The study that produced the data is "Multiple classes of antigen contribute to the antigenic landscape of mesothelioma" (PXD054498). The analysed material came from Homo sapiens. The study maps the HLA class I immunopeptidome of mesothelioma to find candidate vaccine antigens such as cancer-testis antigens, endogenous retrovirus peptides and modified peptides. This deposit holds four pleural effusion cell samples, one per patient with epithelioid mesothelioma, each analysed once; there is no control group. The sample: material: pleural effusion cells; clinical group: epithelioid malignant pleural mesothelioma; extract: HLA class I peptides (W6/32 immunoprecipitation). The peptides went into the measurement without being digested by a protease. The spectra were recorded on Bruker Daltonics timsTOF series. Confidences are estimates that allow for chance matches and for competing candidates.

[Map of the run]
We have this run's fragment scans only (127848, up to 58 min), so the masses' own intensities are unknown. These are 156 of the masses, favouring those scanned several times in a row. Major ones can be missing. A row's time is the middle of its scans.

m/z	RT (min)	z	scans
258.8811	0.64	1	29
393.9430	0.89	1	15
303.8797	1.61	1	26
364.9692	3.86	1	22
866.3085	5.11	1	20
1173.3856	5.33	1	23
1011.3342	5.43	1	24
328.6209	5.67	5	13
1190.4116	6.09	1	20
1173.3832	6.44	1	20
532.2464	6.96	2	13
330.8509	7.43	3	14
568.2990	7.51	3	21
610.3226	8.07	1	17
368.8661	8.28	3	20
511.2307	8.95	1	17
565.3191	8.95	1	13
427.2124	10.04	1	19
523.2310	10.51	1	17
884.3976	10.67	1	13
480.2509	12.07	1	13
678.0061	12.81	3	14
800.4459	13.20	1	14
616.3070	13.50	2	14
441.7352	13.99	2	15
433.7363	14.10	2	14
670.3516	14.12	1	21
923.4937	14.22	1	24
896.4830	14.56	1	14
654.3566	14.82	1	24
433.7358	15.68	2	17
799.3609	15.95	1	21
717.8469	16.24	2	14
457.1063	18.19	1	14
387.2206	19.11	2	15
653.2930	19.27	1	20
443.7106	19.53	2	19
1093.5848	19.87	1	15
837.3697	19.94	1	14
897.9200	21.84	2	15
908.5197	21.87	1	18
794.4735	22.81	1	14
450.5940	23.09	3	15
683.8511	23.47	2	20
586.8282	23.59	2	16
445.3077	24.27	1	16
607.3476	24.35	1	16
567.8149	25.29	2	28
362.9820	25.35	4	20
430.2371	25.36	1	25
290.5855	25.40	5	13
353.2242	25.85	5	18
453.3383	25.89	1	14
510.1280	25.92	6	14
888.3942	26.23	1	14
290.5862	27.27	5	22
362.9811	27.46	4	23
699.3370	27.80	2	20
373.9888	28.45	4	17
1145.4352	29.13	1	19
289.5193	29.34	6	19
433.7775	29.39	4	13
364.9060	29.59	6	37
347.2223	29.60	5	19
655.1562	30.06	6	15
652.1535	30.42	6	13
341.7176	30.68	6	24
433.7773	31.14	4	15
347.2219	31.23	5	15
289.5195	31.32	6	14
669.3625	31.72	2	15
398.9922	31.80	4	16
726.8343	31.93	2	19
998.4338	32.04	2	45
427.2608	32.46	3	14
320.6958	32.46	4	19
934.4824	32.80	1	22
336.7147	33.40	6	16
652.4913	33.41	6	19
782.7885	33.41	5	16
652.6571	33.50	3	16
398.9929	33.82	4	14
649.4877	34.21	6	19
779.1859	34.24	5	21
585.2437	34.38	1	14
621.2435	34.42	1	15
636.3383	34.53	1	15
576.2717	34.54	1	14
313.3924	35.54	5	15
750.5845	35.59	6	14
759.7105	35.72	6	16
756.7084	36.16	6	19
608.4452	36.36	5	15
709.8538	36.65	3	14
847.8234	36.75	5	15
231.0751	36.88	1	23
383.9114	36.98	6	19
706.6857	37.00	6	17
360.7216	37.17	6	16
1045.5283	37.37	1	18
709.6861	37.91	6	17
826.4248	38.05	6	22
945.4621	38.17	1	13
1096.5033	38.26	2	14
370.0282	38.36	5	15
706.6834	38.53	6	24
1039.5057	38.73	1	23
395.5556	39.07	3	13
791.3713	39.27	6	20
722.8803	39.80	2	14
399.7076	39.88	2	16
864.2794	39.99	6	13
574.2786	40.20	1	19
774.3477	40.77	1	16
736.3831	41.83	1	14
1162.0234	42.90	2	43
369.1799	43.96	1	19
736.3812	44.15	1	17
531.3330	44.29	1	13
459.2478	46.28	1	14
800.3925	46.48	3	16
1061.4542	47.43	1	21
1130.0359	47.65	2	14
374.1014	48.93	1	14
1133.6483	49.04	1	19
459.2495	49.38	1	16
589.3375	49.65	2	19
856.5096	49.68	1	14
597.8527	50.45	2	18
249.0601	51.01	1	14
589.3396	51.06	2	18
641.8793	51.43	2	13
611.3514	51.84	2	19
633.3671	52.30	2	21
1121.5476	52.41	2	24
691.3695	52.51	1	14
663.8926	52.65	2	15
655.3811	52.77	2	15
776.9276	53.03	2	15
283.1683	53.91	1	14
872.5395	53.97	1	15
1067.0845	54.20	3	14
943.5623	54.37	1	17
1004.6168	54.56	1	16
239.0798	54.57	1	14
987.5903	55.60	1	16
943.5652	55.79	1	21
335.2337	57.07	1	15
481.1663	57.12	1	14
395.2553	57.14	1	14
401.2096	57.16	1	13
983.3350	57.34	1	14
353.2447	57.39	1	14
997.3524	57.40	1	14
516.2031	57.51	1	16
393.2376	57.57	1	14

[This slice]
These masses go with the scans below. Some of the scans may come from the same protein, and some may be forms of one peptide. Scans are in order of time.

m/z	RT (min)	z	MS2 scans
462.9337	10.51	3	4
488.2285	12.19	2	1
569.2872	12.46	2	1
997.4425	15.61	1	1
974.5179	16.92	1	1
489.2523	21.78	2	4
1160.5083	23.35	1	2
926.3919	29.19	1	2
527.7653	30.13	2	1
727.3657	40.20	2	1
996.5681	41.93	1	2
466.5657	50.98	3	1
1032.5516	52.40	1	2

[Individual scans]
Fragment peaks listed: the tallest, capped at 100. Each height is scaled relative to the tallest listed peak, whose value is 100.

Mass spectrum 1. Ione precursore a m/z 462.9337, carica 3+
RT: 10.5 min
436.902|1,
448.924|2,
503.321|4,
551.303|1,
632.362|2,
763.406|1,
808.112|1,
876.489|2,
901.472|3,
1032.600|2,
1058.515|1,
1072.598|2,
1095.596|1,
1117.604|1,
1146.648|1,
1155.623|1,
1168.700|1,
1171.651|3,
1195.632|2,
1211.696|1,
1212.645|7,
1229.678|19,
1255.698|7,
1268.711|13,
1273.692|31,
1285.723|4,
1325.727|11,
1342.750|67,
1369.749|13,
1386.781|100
Possible sequences: {"TPRRPFEKSRL": "fairly high"}
Fragment ions:
y4 503.32
y5 632.36
y7 876.49
y8 1032.60
y9-NH3 1171.65
b10 1255.70
y10-NH3 1268.71
y10 1285.72
parent 1386.78

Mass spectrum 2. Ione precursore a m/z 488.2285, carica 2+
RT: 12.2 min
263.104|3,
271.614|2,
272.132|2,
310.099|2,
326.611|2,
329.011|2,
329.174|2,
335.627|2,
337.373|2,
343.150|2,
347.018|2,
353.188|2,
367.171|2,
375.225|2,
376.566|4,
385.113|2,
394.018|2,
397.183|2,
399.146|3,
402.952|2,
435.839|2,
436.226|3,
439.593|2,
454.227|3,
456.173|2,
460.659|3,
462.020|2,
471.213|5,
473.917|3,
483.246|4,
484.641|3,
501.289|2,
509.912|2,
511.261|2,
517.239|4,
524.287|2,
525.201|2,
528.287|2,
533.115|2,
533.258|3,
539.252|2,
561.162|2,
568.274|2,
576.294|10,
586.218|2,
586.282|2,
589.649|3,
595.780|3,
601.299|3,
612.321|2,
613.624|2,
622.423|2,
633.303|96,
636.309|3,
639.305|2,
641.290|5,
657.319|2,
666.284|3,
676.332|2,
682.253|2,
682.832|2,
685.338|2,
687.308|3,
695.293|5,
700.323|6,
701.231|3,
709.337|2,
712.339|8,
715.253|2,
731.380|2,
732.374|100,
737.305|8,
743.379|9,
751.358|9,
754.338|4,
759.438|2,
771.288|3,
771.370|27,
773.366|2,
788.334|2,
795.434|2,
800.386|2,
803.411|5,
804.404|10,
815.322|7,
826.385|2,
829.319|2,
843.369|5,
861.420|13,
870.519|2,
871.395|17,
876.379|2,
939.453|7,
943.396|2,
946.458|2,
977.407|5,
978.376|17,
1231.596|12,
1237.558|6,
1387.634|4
Possible sequences: {"NEVGRSGAW": "high"}
Fragment ions:
b3 343.15
b5-NH3 539.25
y5 576.29
y6 633.30
b7 700.32
y7 732.37
a8 743.38
b8-NH3 754.34
b8 771.37
y8 861.42

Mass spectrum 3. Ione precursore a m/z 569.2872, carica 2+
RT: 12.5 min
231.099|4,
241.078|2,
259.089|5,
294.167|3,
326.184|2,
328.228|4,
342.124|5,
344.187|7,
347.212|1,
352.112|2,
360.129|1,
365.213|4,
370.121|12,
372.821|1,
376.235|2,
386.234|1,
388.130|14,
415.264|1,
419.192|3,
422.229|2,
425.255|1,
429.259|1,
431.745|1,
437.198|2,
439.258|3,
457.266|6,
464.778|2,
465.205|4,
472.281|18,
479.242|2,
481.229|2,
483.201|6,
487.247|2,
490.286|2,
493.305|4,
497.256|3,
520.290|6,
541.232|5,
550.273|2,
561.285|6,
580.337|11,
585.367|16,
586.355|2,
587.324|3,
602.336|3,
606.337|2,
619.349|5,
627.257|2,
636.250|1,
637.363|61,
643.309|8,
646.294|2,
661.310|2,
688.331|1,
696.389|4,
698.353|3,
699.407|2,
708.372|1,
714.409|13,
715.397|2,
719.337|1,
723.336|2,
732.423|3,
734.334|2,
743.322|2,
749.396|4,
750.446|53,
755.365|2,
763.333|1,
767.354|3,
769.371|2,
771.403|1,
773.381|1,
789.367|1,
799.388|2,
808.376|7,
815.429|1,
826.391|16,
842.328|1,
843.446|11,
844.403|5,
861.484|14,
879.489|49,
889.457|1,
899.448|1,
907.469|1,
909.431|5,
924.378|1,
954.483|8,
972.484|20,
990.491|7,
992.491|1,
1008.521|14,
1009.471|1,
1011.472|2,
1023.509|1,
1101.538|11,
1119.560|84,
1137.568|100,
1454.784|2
Possible sequences: {"EEELGSKAKF": "high"}
Fragment ions:
a2 231.10
b2-H2O 241.08
b2 259.09
KAK internal 328.23
GSKA internal 344.19
a3 360.13
y3 365.21
b3-H2O 370.12
LGSK internal 386.23
b3 388.13
SKAK internal 415.26
b4-H2O 483.20
y4 493.31
y5 580.34
y6-H2O 619.35
b6-H2O 627.26
y6 637.36
y7-H2O 732.42
y7 750.45
b8-H2O 826.39
b8 844.40
y8-H2O 861.48
y8 879.49
b9-H2O 954.48
b9 972.48
y9 1008.52
parent 1137.57

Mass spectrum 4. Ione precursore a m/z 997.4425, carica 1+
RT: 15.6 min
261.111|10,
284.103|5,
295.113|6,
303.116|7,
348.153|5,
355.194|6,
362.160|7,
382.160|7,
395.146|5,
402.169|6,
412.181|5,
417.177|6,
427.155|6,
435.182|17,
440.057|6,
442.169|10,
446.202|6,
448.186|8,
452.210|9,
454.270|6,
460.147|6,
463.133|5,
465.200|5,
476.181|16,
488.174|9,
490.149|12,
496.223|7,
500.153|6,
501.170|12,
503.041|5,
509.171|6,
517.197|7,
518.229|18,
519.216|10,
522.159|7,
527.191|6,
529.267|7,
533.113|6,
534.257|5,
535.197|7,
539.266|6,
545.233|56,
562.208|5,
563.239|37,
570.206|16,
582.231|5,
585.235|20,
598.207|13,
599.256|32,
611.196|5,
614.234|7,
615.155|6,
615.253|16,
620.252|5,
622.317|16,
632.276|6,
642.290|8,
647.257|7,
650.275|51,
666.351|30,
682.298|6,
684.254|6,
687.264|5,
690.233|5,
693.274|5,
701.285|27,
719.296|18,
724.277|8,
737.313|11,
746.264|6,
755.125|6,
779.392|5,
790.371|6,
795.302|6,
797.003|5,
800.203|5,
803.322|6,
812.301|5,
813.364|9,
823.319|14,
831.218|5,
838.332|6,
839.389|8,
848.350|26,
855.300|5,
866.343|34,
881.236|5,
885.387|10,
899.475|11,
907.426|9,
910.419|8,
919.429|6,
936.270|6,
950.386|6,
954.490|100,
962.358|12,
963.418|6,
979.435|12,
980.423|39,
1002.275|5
Possible sequences: {"SPYSQSSEL": "medium", "SRQM[Oxidation]MSEL": "very low"}
Fragment ions under the best match:
b3 348.15
b4-H2O 417.18
b4 435.18
b5-H2O 545.23
b5 563.24
b6-H2O 632.28
b6 650.28
b7-H2O 719.30
b7 737.31
y7 813.36
b8-H2O 848.35
b8 866.34
y8 910.42
parent-H2O 979.44
parent-NH3 980.42

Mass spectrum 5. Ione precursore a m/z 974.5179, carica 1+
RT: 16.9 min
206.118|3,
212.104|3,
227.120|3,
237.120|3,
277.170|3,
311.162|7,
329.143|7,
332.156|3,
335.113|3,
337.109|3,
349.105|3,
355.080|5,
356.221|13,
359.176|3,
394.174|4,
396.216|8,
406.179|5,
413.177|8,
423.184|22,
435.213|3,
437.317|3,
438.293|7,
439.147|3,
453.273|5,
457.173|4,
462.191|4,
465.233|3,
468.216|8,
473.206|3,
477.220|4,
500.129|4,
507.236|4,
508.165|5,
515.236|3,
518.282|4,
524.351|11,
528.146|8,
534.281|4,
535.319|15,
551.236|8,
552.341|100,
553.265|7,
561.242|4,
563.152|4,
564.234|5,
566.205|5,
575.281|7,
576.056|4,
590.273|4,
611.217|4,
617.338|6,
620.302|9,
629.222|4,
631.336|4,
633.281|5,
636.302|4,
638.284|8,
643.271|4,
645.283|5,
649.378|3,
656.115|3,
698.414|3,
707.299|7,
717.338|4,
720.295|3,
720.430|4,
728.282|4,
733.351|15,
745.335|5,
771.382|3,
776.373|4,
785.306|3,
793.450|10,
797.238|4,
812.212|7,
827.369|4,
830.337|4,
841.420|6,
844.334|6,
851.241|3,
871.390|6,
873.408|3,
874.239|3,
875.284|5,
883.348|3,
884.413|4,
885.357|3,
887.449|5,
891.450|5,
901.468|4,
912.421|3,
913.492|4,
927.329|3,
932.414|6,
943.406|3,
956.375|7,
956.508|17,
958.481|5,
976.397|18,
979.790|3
Possible sequences: {"KLNPVPGSY": "high"}
Fragment ions:
NPV internal 311.16
b3 356.22
y4 423.18
b4 453.27
a5 524.35
b5-NH3 535.32
b5 552.34
b6 649.38
y7 733.35
b8 793.45
parent-H2O 956.51

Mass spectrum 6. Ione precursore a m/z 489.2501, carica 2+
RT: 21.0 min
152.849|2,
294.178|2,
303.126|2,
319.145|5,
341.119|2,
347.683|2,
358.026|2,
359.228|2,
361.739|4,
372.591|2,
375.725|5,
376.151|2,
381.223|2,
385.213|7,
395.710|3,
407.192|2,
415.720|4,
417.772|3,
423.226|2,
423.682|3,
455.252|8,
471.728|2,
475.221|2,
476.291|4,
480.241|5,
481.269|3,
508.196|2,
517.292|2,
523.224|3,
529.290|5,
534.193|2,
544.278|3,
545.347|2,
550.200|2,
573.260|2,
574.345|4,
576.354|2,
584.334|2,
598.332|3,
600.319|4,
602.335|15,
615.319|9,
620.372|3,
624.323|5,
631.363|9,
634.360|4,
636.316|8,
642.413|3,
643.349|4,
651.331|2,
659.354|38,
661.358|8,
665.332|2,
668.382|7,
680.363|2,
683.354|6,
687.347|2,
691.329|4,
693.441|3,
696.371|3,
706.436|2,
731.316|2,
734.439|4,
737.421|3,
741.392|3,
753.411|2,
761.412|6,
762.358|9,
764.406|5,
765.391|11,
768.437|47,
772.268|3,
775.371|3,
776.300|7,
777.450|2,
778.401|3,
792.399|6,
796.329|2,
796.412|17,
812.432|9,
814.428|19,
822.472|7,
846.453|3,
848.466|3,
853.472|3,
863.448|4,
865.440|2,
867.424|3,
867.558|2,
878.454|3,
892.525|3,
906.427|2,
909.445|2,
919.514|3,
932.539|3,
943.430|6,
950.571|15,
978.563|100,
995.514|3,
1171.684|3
Possible sequences: {"GQRIFGHY": "fairly high"}
Fragment ions:
y2 319.15
y3 376.15
b4 455.25
parent-H2O(2+) 480.24
y4 523.22
a5 574.35
b5-H2O 584.33
b5 602.34
a6 631.36
y5 636.32
b6 659.35
y6-NH3 775.37
b7-H2O 778.40
y6 792.40
b7 796.41

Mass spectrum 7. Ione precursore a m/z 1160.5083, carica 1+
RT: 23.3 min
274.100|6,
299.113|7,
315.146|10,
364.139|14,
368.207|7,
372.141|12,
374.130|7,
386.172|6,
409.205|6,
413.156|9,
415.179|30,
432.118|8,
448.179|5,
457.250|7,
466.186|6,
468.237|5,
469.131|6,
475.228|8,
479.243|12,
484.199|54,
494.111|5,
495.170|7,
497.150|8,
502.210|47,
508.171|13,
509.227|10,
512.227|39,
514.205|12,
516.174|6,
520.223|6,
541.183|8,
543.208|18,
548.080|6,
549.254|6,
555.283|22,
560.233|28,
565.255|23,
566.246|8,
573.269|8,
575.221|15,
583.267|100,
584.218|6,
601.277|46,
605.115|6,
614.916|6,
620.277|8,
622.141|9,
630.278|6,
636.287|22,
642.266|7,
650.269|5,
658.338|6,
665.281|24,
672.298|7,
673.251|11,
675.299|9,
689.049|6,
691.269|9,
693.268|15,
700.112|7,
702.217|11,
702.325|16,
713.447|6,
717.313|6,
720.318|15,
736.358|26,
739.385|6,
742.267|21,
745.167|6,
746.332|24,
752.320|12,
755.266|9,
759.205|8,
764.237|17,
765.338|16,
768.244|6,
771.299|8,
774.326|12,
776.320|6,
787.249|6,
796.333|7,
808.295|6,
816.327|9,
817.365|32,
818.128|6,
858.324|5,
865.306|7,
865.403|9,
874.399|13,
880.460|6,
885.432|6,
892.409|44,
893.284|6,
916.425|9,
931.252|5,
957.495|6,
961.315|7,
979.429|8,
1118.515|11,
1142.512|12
Possible sequences: {"DEVASVYQSY": "high"}
Fragment ions:
b4 415.18
b5-H2O 484.20
b5 502.21
y4 560.23
b6-H2O 583.27
b6 601.28
y5-NH3 642.27
y6 746.33
y7 817.37
y8 916.43
b9 979.43

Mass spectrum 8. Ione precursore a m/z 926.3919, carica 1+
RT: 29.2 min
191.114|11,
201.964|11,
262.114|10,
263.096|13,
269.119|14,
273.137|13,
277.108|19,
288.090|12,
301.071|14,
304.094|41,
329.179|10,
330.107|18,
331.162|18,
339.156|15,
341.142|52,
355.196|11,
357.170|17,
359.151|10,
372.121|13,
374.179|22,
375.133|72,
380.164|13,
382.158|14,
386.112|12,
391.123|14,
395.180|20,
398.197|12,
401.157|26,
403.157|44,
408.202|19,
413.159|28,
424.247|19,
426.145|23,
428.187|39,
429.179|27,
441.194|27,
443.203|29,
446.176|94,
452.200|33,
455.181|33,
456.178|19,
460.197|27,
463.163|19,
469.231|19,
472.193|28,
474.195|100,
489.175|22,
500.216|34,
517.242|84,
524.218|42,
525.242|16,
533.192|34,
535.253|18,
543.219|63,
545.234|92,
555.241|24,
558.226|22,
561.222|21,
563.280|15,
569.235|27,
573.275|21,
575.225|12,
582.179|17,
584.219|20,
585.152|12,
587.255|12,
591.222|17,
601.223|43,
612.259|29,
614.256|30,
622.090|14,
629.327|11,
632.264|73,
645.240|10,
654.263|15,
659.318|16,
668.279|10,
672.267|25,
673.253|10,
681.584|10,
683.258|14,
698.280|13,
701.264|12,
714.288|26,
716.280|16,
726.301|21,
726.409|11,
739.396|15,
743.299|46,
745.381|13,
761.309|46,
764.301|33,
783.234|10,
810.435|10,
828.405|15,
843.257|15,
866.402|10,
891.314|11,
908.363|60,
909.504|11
Possible sequences: {"GMDVAASEF": "high"}
Fragment ions:
b3 304.09
VAAS internal 329.18
DVAA internal 357.17
AASE internal 359.15
y3 382.16
b4 403.16
b5-H2O 456.18
b5 474.20
a6 517.24
y5 524.22
b6 545.23
b7-H2O 614.26
b7 632.26
b8-H2O 743.30
b8 761.31
parent-H2O 908.36

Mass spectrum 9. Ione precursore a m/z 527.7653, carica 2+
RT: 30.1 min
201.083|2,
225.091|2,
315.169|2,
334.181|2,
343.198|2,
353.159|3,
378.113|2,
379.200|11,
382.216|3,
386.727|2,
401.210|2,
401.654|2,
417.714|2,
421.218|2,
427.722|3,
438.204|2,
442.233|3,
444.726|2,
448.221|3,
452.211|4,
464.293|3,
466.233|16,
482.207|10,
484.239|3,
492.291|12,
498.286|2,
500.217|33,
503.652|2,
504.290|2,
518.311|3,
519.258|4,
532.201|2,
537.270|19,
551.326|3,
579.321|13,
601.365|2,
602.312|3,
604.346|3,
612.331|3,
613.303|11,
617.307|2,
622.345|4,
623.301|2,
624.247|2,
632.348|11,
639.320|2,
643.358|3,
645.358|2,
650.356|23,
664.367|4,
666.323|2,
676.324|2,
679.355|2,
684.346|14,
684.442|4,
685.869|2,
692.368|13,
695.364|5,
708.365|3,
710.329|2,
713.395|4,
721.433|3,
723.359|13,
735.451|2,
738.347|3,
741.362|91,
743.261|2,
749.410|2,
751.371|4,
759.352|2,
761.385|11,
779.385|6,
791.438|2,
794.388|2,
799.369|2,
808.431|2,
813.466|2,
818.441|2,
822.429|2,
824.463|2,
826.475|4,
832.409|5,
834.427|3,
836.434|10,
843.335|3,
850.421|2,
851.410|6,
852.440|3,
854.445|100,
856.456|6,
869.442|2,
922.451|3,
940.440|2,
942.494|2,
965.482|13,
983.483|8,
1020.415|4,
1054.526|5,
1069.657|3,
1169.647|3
Possible sequences: {"AELGALHSAW": "high"}
Fragment ions:
b2 201.08
GALH internal 379.20
y8(2+) 427.72
b5 442.23
y4-H2O 482.21
y4 500.22
parent-NH3(2+) 519.26
y5 613.30
a7 664.37
y6-H2O 666.32
y6 684.35
b7 692.37
y7-H2O 723.36
y7 741.36
b8-H2O 761.39
b8 779.39
a9 822.43
b9-H2O 832.41
y8-H2O 836.43
b9 850.42
y8 854.45
y9-H2O 965.48
y9 983.48
parent 1054.53

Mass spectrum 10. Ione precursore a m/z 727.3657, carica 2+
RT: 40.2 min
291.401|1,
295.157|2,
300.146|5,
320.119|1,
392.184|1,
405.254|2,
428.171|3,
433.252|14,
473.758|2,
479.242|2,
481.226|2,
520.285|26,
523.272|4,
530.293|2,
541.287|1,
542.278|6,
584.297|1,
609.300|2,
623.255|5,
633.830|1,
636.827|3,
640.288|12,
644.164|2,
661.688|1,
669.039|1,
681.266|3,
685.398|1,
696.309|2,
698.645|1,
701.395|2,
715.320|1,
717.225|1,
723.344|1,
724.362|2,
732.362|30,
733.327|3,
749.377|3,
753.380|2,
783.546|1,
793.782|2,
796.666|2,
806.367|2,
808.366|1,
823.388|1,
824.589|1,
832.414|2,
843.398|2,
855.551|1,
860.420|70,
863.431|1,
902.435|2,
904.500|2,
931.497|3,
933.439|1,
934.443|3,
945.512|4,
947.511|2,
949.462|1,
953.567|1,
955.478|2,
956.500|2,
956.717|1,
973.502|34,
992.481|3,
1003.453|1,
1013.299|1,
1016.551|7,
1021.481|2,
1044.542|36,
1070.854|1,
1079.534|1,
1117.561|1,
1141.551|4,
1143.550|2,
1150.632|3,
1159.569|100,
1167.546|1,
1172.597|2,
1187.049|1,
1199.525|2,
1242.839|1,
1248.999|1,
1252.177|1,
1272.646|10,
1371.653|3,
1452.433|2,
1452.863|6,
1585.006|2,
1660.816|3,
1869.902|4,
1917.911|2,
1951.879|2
Possible sequences: {"RYISPDQLADLY": "high"}
Fragment ions:
y3-H2O 392.18
a3 405.25
SPDQ internal 428.17
b3 433.25
y4 481.23
b4 520.29
b11(2+) 636.83
PDQLAD internal 640.29
b6 732.36
a7 832.41
b7-NH3 843.40
b7 860.42
y8 934.44
a8 945.51
b8 973.50
a9 1016.55
y9 1021.48
b9 1044.54
b10-H2O 1141.55
b10 1159.57
b11 1272.65

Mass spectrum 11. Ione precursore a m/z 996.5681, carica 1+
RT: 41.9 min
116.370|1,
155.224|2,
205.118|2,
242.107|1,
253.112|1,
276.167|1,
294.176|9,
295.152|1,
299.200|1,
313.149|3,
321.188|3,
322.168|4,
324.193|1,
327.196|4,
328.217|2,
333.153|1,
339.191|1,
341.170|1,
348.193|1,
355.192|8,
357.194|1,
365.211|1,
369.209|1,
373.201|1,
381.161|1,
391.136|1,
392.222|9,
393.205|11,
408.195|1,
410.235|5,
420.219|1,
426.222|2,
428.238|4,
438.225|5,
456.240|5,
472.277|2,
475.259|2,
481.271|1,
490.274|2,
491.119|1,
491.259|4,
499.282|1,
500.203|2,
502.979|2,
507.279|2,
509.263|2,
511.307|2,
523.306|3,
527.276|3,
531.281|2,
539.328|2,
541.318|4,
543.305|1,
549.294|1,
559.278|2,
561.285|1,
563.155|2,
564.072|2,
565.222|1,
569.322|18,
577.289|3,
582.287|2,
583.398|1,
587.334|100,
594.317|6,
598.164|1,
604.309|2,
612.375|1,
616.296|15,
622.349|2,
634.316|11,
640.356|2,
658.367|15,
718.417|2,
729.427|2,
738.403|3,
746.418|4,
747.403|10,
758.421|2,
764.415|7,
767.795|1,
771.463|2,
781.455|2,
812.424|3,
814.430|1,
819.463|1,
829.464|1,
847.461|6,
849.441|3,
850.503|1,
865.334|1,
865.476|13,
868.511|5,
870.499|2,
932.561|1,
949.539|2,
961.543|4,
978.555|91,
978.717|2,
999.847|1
Possible sequences: {"QPLAPSGLTL": "high"}
Fragment ions:
PSG internal 242.11
APSG internal 313.15
y3-H2O 328.22
b3 339.19
PSGL internal 355.19
LAPS internal 369.21
b4 410.24
PSGLT internal 456.24
y5-H2O 472.28
y5 490.27
b5 507.28
y6-H2O 569.32
b6-NH3 577.29
y6 587.33
b6 594.32
b7-NH3 634.32
y7-H2O 640.36
y7 658.37
b8-H2O 746.42
b8-NH3 747.40
b8 764.42
y8 771.46
b9-H2O 847.46
y9-H2O 850.50
b9 865.48
y9 868.51
parent-H2O 978.56

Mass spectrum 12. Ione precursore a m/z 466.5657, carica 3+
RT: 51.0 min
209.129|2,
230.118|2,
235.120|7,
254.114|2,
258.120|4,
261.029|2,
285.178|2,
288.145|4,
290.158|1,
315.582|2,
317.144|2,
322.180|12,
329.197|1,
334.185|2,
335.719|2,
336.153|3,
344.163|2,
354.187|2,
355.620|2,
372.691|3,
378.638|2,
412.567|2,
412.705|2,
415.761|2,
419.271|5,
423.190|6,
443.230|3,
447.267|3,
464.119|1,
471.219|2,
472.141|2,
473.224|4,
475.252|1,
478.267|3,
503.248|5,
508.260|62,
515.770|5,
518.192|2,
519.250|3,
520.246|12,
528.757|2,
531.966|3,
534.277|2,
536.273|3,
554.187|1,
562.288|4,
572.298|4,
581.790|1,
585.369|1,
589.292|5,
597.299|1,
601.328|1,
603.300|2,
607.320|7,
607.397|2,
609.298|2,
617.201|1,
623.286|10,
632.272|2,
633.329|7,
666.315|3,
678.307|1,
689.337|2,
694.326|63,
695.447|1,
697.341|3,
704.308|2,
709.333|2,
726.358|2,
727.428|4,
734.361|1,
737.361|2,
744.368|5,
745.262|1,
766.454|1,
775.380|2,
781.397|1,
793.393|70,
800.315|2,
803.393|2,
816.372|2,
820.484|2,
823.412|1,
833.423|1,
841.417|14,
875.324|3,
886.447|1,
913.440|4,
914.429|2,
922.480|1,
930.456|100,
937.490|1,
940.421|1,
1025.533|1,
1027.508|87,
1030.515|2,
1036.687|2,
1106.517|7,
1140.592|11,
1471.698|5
Possible sequences: {"AWLPHVADFRW": "fairly high"}
Fragment ions:
a2 230.12
PH internal 235.12
b2 258.12
PHV internal 334.19
y2-NH3 344.16
HVAD internal 423.19
LPHV internal 447.27
y3 508.26
b9(2+) 519.25
PHVAD internal 520.25
WLPH internal 534.28
y9-NH3(2+) 562.29
b10(2+) 597.30
y4 623.29
y5 694.33
y6-H2O 775.38
y6 793.39
y7-NH3 913.44
y7-NH3 isotope 914.43
y7 930.46
y8 1027.51
y9 1140.59

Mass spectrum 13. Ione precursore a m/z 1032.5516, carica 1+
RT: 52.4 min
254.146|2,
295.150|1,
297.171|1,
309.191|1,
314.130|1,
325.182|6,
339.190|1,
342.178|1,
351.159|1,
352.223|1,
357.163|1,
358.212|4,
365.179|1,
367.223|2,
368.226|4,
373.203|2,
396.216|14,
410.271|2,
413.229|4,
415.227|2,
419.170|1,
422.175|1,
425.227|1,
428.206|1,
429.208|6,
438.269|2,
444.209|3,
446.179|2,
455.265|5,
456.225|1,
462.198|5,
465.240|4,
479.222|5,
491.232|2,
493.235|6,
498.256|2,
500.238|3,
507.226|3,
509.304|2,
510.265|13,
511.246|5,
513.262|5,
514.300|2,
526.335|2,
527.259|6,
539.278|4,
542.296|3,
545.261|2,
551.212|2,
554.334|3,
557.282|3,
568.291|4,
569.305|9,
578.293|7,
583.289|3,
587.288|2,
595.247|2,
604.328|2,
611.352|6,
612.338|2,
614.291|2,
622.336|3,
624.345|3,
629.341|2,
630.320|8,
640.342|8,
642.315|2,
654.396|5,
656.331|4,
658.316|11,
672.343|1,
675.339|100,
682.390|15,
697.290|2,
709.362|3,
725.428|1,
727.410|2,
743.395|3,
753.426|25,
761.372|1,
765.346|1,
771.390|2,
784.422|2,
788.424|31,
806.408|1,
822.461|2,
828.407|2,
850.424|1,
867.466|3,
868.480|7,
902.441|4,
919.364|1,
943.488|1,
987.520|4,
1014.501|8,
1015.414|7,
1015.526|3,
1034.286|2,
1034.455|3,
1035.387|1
Possible sequences: {"MILPVGAANF": "high"}
Fragment ions:
PVG internal 254.15
PVGA internal 325.18
y3 351.16
b3 358.21
PVGAA internal 396.22
b4 455.27
y5-NH3 462.20
y5 479.22
PVGAAN internal 510.27
a5 526.34
b5 554.33
y6 578.29
b6 611.35
a7 654.40
y7-NH3 658.32
y7 675.34
b7 682.39
a8 725.43
b8 753.43
y8-NH3 771.39
y8 788.42
b9 867.47
parent-NH3 1015.53

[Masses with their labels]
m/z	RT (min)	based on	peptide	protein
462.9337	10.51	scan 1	TPRRPFEKSRL	RPS9
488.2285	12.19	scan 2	NEVGRSGAW	CUX1
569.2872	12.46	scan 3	EEELGSKAKF	ENO1
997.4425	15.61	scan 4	SPYSQSSEL (uncertain)	CUX1, if the peptide is right
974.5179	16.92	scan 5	KLNPVPGSY	RHBDD2
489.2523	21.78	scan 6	GQRIFGHY	CUX1
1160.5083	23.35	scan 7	DEVASVYQSY	MAVS
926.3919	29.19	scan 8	GMDVAASEF	ENO1 (or a close relative)
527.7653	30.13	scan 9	AELGALHSAW	IFNGR2
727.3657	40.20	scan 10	RYISPDQLADLY	ENO1
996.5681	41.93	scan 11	QPLAPSGLTL	RHBDD2
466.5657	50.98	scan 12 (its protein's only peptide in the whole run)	AWLPHVADFRW	COMMD5 (rests on one peptide)
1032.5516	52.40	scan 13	MILPVGAANF	ENO1

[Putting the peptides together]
- Scans 2 and 6: 2 peptides of Homeobox protein cut-like 1 (CUX1, P39880). These scans cover residues 570-577 and 812-820 of its 1505 residues. Scan 4 may belong here too.
- Scans 3, 8, 10 and 13: 4 peptides of Alpha-enolase (ENO1, P06733). These scans cover residues 169-178, 243-251, 269-280 and 414-423 of its 434 residues. 1 of the peptides could also come from a close relative.
- Scans 5 and 11: 2 peptides of Rhomboid domain-containing protein 2 (RHBDD2, Q6NTF9). These scans cover residues 41-50 and 246-254 of its 364 residues.